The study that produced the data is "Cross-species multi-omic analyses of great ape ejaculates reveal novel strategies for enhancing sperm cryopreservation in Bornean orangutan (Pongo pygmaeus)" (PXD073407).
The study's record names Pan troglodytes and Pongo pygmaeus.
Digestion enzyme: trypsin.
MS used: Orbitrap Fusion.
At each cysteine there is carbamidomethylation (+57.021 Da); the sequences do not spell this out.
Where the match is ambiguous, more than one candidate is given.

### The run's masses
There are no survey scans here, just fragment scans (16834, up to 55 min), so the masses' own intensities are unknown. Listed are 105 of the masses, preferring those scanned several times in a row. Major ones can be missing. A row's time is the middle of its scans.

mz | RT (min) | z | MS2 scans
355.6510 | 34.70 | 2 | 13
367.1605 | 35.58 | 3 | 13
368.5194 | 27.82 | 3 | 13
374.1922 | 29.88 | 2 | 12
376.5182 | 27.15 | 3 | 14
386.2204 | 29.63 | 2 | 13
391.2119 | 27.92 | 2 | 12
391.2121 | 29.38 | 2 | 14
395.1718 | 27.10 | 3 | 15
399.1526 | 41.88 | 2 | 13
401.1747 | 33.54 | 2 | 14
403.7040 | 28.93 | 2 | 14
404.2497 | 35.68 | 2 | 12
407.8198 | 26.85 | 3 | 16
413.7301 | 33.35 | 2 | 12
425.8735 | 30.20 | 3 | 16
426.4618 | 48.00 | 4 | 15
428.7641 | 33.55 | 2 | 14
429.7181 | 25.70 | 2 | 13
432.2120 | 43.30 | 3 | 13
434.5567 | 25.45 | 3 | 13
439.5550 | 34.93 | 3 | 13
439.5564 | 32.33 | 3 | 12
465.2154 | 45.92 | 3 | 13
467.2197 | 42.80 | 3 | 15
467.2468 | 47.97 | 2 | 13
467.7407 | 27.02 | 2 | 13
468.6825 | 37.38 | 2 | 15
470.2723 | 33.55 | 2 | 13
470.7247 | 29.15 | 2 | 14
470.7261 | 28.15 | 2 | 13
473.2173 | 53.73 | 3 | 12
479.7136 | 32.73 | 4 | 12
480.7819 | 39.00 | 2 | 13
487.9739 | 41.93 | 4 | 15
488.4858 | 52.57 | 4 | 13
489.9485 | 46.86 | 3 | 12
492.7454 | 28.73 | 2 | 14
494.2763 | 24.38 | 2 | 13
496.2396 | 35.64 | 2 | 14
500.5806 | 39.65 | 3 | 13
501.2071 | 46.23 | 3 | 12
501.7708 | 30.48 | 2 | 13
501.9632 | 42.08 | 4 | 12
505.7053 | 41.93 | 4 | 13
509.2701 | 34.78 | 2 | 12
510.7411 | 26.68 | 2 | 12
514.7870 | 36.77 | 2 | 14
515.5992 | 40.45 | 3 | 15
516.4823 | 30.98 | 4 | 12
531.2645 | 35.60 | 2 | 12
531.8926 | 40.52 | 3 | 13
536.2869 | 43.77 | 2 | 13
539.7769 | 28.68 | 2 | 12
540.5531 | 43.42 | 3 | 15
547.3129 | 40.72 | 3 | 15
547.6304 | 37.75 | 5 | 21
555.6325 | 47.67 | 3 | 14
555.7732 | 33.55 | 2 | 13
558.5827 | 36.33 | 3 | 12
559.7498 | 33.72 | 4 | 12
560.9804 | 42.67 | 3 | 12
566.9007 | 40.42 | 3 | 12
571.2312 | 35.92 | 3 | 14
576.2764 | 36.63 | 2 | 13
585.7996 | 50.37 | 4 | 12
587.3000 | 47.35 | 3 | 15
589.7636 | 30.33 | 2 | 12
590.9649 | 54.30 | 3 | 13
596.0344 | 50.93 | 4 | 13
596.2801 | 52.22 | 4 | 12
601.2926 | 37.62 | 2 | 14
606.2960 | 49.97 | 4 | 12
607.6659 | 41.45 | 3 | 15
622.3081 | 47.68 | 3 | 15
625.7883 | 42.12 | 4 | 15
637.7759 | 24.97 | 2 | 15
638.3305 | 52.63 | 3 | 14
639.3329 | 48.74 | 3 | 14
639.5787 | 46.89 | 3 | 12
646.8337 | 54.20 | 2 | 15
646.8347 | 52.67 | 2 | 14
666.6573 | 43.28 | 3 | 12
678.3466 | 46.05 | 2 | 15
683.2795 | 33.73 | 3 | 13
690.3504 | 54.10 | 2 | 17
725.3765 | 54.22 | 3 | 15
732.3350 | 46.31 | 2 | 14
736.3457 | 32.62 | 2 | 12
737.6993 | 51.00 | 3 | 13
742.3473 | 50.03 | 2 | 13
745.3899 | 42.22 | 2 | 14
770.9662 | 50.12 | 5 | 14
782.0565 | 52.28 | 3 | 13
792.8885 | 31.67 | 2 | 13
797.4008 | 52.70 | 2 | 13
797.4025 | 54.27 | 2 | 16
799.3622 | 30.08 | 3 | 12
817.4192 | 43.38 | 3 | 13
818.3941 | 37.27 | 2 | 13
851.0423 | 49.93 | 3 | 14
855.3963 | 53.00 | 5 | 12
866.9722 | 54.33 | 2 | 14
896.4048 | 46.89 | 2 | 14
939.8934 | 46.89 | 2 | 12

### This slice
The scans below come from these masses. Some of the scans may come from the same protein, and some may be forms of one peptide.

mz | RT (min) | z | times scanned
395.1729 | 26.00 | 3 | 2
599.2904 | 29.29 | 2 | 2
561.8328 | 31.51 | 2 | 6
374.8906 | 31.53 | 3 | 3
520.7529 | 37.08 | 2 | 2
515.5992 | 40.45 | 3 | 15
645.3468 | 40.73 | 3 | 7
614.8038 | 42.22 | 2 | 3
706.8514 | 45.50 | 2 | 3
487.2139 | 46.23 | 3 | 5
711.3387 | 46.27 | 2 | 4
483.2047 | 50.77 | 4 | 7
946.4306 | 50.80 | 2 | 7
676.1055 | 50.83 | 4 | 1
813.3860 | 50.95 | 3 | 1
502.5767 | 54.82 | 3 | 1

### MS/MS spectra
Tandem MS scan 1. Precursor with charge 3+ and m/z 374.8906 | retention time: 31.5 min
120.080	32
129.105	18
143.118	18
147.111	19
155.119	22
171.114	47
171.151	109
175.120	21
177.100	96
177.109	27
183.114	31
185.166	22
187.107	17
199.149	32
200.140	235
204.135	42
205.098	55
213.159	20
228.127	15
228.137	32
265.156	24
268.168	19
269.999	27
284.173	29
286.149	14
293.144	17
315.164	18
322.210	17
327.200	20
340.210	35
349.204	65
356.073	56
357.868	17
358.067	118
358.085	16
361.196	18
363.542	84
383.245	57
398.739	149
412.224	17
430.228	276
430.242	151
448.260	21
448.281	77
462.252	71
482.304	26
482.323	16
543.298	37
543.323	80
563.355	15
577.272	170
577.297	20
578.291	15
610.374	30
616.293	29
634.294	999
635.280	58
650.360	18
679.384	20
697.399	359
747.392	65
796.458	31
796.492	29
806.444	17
Rank 1: NLVVSQVVHK, probability 99%
Fragment assignments: {"147.111": "y1+", "200.140": "a2+", "228.137": "b2+", "284.173": "y2+", "327.200": "b3+", "349.204": "y6++", "383.245": "y3+", "398.739": "y7++", "482.304": "y4+", "610.374": "y5+", "679.384": "y6-H2O+", "697.399": "y6+", "796.458": "y7+"}

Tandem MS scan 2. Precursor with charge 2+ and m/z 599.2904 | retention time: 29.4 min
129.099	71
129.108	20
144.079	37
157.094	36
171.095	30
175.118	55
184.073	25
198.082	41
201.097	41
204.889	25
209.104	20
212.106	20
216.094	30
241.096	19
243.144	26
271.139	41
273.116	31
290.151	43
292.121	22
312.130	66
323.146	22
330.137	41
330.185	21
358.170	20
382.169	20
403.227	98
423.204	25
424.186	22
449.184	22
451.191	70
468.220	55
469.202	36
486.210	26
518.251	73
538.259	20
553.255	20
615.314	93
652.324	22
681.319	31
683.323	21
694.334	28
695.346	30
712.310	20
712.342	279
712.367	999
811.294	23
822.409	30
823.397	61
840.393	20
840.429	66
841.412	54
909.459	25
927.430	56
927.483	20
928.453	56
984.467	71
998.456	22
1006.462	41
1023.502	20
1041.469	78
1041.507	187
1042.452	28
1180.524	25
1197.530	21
Rank 1: GVGGSQPPDIDR, probability 99%
Fragment assignments: {"157.094": "b2+", "175.118": "y1+", "243.144": "a4+", "271.139": "b4+", "273.116": "y2-NH3+", "290.151": "y2+", "330.137": "int. GGSQ", "358.170": "b5+", "403.227": "y3+", "468.220": "b6-H2O+", "469.202": "b6-NH3+", "518.251": "y4+", "615.314": "y5+", "695.346": "y6-NH3+", "712.367": "y6+", "822.409": "y7-H2O+", "823.397": "y7-NH3+", "840.429": "y7+", "909.459": "y8-H2O+", "927.430": "y8+", "984.467": "y9+", "1006.462": "b11-NH3+", "1023.502": "y10-H2O+", "1041.507": "y10+"}

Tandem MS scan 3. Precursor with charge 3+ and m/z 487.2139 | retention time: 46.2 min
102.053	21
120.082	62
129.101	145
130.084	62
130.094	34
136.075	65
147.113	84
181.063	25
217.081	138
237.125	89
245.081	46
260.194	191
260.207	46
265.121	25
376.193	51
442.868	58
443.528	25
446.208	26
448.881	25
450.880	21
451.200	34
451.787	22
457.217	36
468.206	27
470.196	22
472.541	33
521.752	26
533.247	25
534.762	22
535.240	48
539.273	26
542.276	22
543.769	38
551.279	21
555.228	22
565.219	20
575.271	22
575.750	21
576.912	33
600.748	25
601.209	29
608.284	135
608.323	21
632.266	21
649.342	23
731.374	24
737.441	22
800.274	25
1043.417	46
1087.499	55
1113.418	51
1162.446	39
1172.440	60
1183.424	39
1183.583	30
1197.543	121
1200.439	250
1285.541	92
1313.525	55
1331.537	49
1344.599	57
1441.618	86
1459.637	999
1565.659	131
Rank 1: unidentified

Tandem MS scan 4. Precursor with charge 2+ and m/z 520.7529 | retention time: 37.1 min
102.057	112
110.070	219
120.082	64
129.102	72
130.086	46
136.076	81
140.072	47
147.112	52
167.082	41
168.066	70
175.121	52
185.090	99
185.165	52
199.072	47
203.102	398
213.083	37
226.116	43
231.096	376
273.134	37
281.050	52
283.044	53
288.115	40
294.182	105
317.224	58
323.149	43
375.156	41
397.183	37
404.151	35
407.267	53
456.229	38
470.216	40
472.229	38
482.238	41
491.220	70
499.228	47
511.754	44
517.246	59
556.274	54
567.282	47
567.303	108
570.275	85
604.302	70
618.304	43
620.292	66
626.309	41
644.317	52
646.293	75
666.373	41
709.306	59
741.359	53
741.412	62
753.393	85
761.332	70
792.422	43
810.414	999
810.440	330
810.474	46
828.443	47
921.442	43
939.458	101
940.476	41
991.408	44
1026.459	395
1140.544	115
Rank 1: TEGSVCLFK, probability 99%
Fragment assignments: {"120.082": "Imm-F", "129.102": "y1-H2O+", "130.086": "y1-NH3+", "147.112": "y1+", "203.102": "a2+", "213.083": "b2-H2O+", "231.096": "b2+", "288.115": "b3+", "294.182": "y2+", "375.156": "b4+", "407.267": "y3+", "511.754": "parent-H2O++", "567.303": "y4+", "666.373": "y5+", "753.393": "y6+", "792.422": "y7-H2O+", "810.414": "y7+", "921.442": "y8-H2O+", "939.458": "y8+"}

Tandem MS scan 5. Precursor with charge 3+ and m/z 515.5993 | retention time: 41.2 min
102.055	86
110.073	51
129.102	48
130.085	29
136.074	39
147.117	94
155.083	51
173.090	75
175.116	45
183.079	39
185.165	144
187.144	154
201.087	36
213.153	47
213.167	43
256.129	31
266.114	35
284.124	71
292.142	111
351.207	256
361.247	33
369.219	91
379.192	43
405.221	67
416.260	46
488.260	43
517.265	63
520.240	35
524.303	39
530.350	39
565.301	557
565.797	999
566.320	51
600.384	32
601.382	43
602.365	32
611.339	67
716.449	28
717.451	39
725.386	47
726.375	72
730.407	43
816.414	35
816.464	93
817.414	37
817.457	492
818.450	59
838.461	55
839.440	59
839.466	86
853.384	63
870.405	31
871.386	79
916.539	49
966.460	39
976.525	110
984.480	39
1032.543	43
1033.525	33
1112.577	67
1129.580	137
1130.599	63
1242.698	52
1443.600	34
Rank 1: no reliable match

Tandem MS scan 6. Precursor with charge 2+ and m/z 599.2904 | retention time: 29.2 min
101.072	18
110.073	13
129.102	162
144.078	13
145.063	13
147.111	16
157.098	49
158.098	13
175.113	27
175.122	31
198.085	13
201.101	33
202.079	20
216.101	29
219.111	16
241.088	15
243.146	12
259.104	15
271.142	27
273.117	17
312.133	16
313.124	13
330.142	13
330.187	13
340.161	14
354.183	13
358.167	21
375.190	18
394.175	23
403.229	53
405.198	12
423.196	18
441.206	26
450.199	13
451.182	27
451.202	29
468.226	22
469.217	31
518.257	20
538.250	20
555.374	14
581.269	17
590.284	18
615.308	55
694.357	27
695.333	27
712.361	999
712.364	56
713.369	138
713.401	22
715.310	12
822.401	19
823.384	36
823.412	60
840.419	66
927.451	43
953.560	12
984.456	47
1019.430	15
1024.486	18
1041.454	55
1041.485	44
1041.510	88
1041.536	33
The same precursor as scan 2 and at about the same time. The peaks in common include scan 2's y3+, y4+, y5+, y6+, y7+, y8+, y9+ and y10+.
Rank 1: GVGGSQPPDIDR, probability 99%
Fragment assignments: {"101.072": "Imm-Q", "129.102": "a2+", "157.098": "b2+", "175.122": "y1+", "243.146": "a4+", "271.142": "b4+", "273.117": "y2-NH3+", "330.142": "int. GGSQ", "340.161": "b5-H2O+", "358.167": "b5+", "403.229": "y3+", "468.226": "b6-H2O+", "518.257": "y4+", "538.250": "int. PPDID", "590.284": "parent-H2O++", "615.308": "y5+", "694.357": "y6-H2O+", "695.333": "y6-NH3+", "712.361": "y6+", "713.369": "y6+ M+1", "822.401": "y7-H2O+", "823.384": "y7-NH3+", "840.419": "y7+", "927.451": "y8+", "984.456": "y9+", "1024.486": "y10-NH3+", "1041.485": "y10+"}

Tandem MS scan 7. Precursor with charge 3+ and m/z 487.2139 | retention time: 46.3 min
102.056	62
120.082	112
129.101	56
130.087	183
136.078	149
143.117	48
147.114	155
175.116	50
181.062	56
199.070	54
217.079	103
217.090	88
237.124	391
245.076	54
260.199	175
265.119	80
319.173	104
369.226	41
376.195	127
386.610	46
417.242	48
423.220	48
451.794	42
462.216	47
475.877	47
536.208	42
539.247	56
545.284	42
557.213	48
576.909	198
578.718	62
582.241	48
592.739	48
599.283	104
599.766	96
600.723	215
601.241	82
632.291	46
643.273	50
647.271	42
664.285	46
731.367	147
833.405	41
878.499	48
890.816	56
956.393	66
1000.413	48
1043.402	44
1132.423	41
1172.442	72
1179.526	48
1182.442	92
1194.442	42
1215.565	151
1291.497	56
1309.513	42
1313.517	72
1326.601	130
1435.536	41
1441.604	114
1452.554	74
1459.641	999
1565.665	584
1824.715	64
Rank 1: DEELSCTVVELK, carrying a potassium ion in place of a proton (+37.956 Da) at an undetermined site, probability 25%
Fragment assignments: {"102.056": "Imm-E", "129.101": "y1-H2O+", "130.087": "y1-NH3+", "147.114": "y1+", "217.079": "a2+", "245.076": "b2+", "260.199": "y2+", "599.283": "y10-H2O++", "599.766": "y10-NH3++", "664.285": "y11-NH3++", "1182.442": "b10-H2O+", "1215.565": "y10+", "1313.517": "b11+", "1326.601": "y11-H2O+", "1459.641": "parent+"}

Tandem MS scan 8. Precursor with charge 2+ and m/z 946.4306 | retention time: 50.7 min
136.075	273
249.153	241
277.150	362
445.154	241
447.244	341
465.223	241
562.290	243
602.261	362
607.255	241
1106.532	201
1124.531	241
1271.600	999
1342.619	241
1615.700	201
Rank 1: LYGSEAFATDFQDSAAAK, probability 90%
Fragment assignments: {"136.075": "Imm-Y", "277.150": "b2+", "562.290": "y6+", "1106.532": "y11-H2O+", "1124.531": "y11+", "1271.600": "y12+", "1342.619": "y13+", "1615.700": "y16+"}

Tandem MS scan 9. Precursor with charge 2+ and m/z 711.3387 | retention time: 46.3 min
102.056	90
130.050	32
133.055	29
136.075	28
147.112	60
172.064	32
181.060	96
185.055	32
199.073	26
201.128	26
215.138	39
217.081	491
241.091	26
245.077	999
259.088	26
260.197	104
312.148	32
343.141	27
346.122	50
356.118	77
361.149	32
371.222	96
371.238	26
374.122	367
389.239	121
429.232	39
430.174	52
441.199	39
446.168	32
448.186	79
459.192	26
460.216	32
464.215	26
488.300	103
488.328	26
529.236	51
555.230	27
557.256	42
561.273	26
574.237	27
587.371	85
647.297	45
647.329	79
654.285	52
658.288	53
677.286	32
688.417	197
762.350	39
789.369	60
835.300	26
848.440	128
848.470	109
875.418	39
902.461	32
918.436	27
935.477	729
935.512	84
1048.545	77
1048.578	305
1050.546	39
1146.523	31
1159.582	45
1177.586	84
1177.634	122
Rank 1: DEELSCTVVELK, probability 99%
Fragment assignments: {"102.056": "Imm-E", "147.112": "y1+", "217.081": "a2+", "245.077": "b2+", "260.197": "y2+", "346.122": "a3+", "371.222": "y3-H2O+", "374.122": "b3+", "389.239": "y3+", "429.232": "int. TVVE", "448.186": "int. SCTV", "488.300": "y4+", "574.237": "b5+", "587.371": "y5+", "688.417": "y6+", "835.300": "b7+", "848.440": "y7+", "935.477": "y8+", "1048.578": "y9+", "1159.582": "y10-H2O+", "1177.634": "y10+"}

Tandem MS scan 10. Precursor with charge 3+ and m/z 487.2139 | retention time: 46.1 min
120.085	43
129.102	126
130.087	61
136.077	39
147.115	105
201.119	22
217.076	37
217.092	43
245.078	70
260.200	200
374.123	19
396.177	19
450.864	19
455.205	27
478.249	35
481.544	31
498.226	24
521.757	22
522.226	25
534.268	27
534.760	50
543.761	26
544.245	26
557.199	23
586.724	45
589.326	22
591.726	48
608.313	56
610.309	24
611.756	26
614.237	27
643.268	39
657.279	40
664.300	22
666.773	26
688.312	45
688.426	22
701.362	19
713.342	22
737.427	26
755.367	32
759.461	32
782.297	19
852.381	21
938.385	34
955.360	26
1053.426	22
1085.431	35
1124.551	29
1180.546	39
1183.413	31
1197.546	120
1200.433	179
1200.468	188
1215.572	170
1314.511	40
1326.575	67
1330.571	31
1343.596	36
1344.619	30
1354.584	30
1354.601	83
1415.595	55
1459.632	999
Rank 1: no reliable match

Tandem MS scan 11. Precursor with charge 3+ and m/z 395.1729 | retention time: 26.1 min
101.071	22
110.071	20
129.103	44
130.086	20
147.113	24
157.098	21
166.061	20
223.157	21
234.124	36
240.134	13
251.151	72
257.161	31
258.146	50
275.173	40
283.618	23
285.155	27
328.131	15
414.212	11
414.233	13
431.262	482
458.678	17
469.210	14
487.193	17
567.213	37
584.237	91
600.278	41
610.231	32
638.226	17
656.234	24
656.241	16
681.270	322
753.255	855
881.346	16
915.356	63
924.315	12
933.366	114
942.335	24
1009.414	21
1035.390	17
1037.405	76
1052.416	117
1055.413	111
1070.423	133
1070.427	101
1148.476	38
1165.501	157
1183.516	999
Rank 1: no confident match

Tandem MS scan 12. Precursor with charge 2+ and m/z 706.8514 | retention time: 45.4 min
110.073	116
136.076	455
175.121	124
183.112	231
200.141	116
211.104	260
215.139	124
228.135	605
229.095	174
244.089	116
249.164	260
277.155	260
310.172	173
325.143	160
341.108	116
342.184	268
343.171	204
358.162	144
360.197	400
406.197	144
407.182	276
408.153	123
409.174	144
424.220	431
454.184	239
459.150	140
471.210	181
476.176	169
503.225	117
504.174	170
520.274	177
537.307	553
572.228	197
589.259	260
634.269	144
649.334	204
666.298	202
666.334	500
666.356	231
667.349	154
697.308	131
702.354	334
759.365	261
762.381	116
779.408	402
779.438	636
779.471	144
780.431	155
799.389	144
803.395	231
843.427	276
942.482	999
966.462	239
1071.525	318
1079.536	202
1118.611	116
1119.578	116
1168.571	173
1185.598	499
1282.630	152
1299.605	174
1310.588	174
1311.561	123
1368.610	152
Rank 1: LNNEYLELNYK, probability 99%
Fragment assignments: {"136.076": "Imm-Y", "200.141": "a2+", "211.104": "b2-NH3+", "228.135": "b2+", "310.172": "y2+", "342.184": "b3+", "406.197": "int. EYL", "424.220": "y3+", "520.274": "y4-NH3+", "537.307": "y4+", "666.356": "y5+", "779.438": "y6+", "942.482": "y7+", "1071.525": "y8+", "1168.571": "y9-NH3+", "1185.598": "y9+", "1299.605": "y10+"}

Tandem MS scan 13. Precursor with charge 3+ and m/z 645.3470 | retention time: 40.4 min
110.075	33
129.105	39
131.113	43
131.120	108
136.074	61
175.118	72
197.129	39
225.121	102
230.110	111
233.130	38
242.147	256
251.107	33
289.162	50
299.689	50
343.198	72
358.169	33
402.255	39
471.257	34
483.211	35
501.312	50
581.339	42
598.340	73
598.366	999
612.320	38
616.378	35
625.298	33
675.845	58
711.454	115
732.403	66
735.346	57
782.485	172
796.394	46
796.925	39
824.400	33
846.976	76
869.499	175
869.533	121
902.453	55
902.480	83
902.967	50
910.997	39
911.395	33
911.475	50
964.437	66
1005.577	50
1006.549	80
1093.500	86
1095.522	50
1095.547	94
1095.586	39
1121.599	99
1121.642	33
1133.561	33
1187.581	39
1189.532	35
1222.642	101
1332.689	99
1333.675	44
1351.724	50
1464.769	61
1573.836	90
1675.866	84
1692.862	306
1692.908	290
Rank 1: IQTQLQTDHSAIPVINR, probability 99%
Fragment assignments: {"175.118": "y1+", "197.129": "int. PV", "225.121": "b2-NH3+", "242.147": "b2+", "289.162": "y2+", "299.689": "y5++", "343.198": "b3+", "358.169": "int. QTQ", "471.257": "b4+", "501.312": "y4+", "581.339": "y5-NH3+", "598.366": "y5+", "711.454": "y6+", "732.403": "y13++", "782.485": "y7+", "869.533": "y8+", "902.480": "y16-NH3++", "910.997": "y16++", "1121.599": "y10+", "1222.642": "y11+", "1332.689": "y12-H2O+", "1333.675": "y12-NH3+", "1573.836": "y14-H2O+", "1675.866": "y15-NH3+", "1692.908": "y15+"}

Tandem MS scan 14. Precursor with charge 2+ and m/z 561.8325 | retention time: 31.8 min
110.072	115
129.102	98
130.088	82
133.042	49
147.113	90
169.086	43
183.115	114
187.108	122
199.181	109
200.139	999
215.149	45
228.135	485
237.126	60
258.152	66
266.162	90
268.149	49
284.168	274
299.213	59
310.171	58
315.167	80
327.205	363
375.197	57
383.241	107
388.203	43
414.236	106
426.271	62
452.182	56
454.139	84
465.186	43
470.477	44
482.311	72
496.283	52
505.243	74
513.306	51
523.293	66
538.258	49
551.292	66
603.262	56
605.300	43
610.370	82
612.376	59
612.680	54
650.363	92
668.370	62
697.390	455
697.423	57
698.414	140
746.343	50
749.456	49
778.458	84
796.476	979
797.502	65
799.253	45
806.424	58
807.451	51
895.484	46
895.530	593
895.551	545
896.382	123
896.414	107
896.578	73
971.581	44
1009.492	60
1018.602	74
Same neutral mass as scan 1, at another charge and at about the same time. Shared peaks include scan 1's b3+, y1+, y2+, y3+, y4+, y5+, y6+ and y7+.
Rank 1: NLVVSQVVHK, probability 99%
Fragment assignments: {"110.072": "Imm-H", "129.102": "y1-H2O+", "130.088": "y1-NH3+", "147.113": "y1+", "187.108": "int. VS", "200.139": "a2+", "228.135": "b2+", "266.162": "y2-H2O+", "284.168": "y2+", "299.213": "a3+", "310.171": "b3-NH3+", "315.167": "int. VSQ", "327.205": "b3+", "383.241": "y3+", "414.236": "int. VVSQ", "426.271": "b4+", "482.311": "y4+", "496.283": "b5-NH3+", "513.306": "b5+", "610.370": "y5+", "697.390": "y6+", "778.458": "y7-H2O+", "796.476": "y7+", "895.530": "y8+"}

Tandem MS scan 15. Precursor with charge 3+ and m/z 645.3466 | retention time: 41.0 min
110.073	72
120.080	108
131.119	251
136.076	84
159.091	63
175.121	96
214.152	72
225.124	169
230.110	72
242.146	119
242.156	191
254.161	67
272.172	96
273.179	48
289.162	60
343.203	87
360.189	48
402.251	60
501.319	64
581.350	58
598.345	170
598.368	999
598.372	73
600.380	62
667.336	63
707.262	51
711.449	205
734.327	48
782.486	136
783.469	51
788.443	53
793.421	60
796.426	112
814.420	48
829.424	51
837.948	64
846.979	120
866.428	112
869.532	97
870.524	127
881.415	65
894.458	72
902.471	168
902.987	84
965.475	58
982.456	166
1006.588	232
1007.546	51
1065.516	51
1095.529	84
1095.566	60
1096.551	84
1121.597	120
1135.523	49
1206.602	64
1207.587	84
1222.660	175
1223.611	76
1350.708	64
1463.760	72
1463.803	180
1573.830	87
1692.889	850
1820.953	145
Same precursor as scan 13. The peaks in common include scan 13's y4+, y5+, y6+, y7+, y8+, y10+, y11+ and y15+.
Rank 1: IQTQLQTDHSAIPVINR, probability 99%
Fragment assignments: {"110.073": "Imm-H", "175.121": "y1+", "214.152": "a2+", "225.124": "b2-NH3+", "242.146": "b2+", "289.162": "y2+", "343.203": "b3+", "402.251": "y3+", "501.319": "y4+", "581.350": "y5-NH3+", "598.368": "y5+", "667.336": "y12-NH3++", "711.449": "y6+", "782.486": "y7+", "796.426": "y14++", "837.948": "y15-H2O++", "869.532": "y8+", "902.471": "y16-NH3++", "1006.588": "y9+", "1065.516": "b9+", "1121.597": "y10+", "1135.523": "b10-NH3+", "1222.660": "y11+", "1223.611": "b11+", "1350.708": "y12+", "1463.803": "y13+", "1573.830": "y14-H2O+", "1692.889": "y15+", "1820.953": "y16+"}

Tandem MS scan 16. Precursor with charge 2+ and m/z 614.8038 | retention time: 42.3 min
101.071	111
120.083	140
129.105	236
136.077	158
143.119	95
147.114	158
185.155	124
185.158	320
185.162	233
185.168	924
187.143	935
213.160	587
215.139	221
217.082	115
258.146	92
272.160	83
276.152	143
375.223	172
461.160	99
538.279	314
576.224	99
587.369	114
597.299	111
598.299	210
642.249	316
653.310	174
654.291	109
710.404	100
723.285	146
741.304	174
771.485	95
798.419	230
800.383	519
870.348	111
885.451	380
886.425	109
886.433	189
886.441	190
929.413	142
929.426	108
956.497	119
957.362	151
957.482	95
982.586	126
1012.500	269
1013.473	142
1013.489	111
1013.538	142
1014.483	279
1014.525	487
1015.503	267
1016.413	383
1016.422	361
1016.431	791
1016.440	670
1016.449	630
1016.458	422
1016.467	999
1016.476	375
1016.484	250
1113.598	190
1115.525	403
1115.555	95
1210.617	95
Rank 1: IVSEFDYVEK, probability 99%
Fragment assignments: {"120.083": "Imm-F", "136.077": "Imm-Y", "147.114": "y1+", "185.162": "a2+", "213.160": "b2+", "258.146": "y2-H2O+", "276.152": "y2+", "375.223": "y3+", "653.310": "y5+", "800.383": "y6+", "929.426": "y7+", "1016.458": "y8+", "1115.525": "y9+"}

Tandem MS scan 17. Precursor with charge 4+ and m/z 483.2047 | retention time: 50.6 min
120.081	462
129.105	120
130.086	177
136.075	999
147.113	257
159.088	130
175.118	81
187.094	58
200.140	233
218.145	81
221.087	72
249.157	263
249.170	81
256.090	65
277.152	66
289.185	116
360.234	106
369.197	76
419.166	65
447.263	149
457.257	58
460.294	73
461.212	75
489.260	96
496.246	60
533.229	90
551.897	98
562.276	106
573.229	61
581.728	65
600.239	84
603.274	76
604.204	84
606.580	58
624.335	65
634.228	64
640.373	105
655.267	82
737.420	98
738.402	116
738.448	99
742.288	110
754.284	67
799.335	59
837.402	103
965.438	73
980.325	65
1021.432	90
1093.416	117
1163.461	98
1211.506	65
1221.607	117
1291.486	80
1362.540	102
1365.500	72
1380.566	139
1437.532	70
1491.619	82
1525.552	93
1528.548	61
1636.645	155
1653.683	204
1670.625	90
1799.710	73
Rank 1: LYGSEAFATDFQDSAAAK with a calcium ion in place of two protons (+37.947 Da) (unlocalised), probability 90%
Fragment assignments: {"120.081": "Imm-F", "130.086": "y1-NH3+", "136.075": "Imm-Y", "147.113": "y1+", "218.145": "y2+", "249.157": "a2+", "277.152": "b2+", "289.185": "y3+", "447.263": "y5+", "562.276": "y6+", "573.229": "y11-NH3++", "581.728": "y11++", "603.274": "b6-H2O+", "655.267": "y12++", "837.402": "y8+", "1093.416": "b10+", "1362.540": "y13-H2O+", "1380.566": "y13+", "1491.619": "y14-H2O+", "1636.645": "y16-NH3+", "1653.683": "y16+", "1799.710": "y17-NH3+"}

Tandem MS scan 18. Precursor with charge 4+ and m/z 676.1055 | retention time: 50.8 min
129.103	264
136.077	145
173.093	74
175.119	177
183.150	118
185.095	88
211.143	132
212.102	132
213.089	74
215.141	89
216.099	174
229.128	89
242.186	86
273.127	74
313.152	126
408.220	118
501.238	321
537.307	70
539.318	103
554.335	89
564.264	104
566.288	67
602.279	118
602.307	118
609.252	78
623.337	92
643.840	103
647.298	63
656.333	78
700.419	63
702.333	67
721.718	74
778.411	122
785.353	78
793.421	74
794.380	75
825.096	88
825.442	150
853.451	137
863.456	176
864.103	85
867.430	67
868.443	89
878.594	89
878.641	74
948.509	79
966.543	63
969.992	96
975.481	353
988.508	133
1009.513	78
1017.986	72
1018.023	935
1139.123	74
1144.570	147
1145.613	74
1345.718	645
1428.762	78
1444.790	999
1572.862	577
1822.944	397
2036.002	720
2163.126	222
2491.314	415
Rank 1: LPNTLKPDSYQVTLRPYLTPNDR, probability 99%
Fragment assignments: {"136.077": "Imm-Y", "175.119": "y1+", "183.150": "a2+", "211.143": "b2+", "212.102": "int. PN", "213.089": "int. PD", "215.141": "int. TL", "216.099": "int. NT", "242.186": "int. LK", "313.152": "int. PNT", "408.220": "b4-H2O+", "501.238": "y4+", "539.318": "b5+", "566.288": "y9++", "602.279": "y5+", "721.718": "y18+++", "778.411": "y13-NH3++", "863.456": "y22+++", "868.443": "y14++", "948.509": "b9-H2O+", "966.543": "b9+", "975.481": "y8+", "1009.513": "y17-NH3++", "1018.023": "y17++", "1345.718": "y11+", "1444.790": "y12+", "1572.862": "y13+", "1822.944": "y15+", "2163.126": "y18+", "2491.314": "y21+"}

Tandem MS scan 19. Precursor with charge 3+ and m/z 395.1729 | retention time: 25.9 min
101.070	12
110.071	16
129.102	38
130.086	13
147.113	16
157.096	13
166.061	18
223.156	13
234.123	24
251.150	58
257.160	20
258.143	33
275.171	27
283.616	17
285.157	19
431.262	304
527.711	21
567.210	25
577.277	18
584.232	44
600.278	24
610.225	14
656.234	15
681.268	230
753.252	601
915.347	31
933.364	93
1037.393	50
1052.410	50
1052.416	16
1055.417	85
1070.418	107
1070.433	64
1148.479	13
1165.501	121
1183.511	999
Rank 1: KNEEM[+15.9949]MEQK selected as M+1, probability 75%
Fragment assignments: {"101.070": "Imm-Q", "129.102": "y1-H2O+", "130.086": "y1-NH3+", "147.113": "y1+", "257.160": "y2-H2O+", "258.143": "y2-NH3+", "275.171": "y2+", "527.711": "y8++", "1037.393": "y8-NH3+"}

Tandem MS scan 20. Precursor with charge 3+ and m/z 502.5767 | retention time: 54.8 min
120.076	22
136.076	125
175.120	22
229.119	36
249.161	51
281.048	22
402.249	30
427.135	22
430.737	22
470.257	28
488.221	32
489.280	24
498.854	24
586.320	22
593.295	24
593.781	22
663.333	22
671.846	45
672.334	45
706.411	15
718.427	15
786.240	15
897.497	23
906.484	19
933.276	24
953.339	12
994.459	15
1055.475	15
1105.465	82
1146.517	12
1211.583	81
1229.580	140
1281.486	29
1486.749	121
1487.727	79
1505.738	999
Rank 1: YLSYTLNPDLIR and a calcium ion in place of two protons (+37.947 Da), position not fixed by the fragments, probability 20% or QKLMSSGNEENLR, probability 5%
Fragment assignments under the best match: {"136.076": "Imm-Y", "175.120": "y1+", "249.161": "a2+", "663.333": "y11-NH3++", "671.846": "y11++", "1105.465": "b9+", "1211.583": "y10-H2O+", "1229.580": "y10+", "1505.738": "parent+"}

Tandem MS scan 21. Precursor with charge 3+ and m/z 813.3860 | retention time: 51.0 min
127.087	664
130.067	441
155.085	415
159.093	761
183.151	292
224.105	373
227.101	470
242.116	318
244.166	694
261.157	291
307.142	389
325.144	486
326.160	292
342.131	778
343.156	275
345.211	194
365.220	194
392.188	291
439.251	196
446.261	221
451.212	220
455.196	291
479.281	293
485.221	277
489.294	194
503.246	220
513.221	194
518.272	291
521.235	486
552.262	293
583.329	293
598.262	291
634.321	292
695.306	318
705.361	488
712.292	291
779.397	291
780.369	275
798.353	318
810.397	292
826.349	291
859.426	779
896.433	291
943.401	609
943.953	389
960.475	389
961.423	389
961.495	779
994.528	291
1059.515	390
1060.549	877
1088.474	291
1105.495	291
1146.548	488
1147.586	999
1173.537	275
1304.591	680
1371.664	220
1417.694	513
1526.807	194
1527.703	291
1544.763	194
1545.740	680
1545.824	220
Rank 1: GPSTPLPEDPNWSVTEFHTTPK selected as M+1, probability 80% or GPSTPLPEDPN[+0.9840]WSVTEFHTTPK, probability 10%
Fragment assignments under the best match: {"127.087": "a2+", "159.093": "Imm-W", "224.105": "b3-H2O+", "242.116": "b3+", "244.166": "y2+", "325.144": "b4-H2O+", "342.131": "int. PED", "343.156": "b4+", "345.211": "y3+", "446.261": "y4+", "552.262": "int. PLPED", "583.329": "y5+", "779.397": "b8+", "859.426": "y7+", "960.475": "y8+", "1088.474": "b11-NH3+", "1105.495": "b11+"}

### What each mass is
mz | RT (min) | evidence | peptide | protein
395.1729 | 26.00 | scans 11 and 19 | KNEEM[+15.9949]MEQK selected as M+1 (uncertain) | -
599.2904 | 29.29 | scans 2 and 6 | GVGGSQPPDIDR | ANPEP
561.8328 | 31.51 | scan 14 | NLVVSQVVHK | SERPINA3
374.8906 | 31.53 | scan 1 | NLVVSQVVHK | SERPINA3
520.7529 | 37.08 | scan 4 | TEGSVCLFK | AKAP4 isoform 1 (A0A2J8JH75)
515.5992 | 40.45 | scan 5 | not assigned | -
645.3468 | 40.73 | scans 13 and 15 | IQTQLQTDHSAIPVINR | ANPEP
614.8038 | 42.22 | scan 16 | IVSEFDYVEK | ANPEP
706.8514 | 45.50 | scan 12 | LNNEYLELNYK | MME
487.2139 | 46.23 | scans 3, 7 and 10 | DEELSCTVVELK and a potassium ion in place of a proton (+37.956 Da), position not fixed by the fragments (only a guess) | SERPINA3, if the peptide is right
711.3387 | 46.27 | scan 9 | DEELSCTVVELK | SERPINA3
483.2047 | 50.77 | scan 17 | LYGSEAFATDFQDSAAAK, carrying a calcium ion in place of two protons (+37.947 Da) at an undetermined site | SERPINA3
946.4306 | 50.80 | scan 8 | LYGSEAFATDFQDSAAAK | SERPINA3
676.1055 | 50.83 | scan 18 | LPNTLKPDSYQVTLRPYLTPNDR | ANPEP
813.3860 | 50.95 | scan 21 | GPSTPLPEDPNWSVTEFHTTPK selected as M+1 (uncertain) | ANPEP
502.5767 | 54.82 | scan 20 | YLSYTLNPDLIR with a calcium ion in place of two protons (+37.947 Da) (unlocalised) (only a guess) | ANPEP, if the peptide is right

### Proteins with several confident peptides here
- Scans 1, 8, 9, 14 and 17: 3 peptides of Serpin family A member 3 (SERPINA3, H2Q8V6). These scans cover residues 160-177, 256-267 and 351-360 of its 423 residues. Scan 7 may belong here too.
- Scans 2, 6, 13, 15, 16, 18 and 21: 5 peptides of Aminopeptidase (ANPEP, H2QA26). These scans cover residues 76-98, 141-152, 253-274, 283-292 and 642-658 of its 967 residues. Scan 20 may belong here too.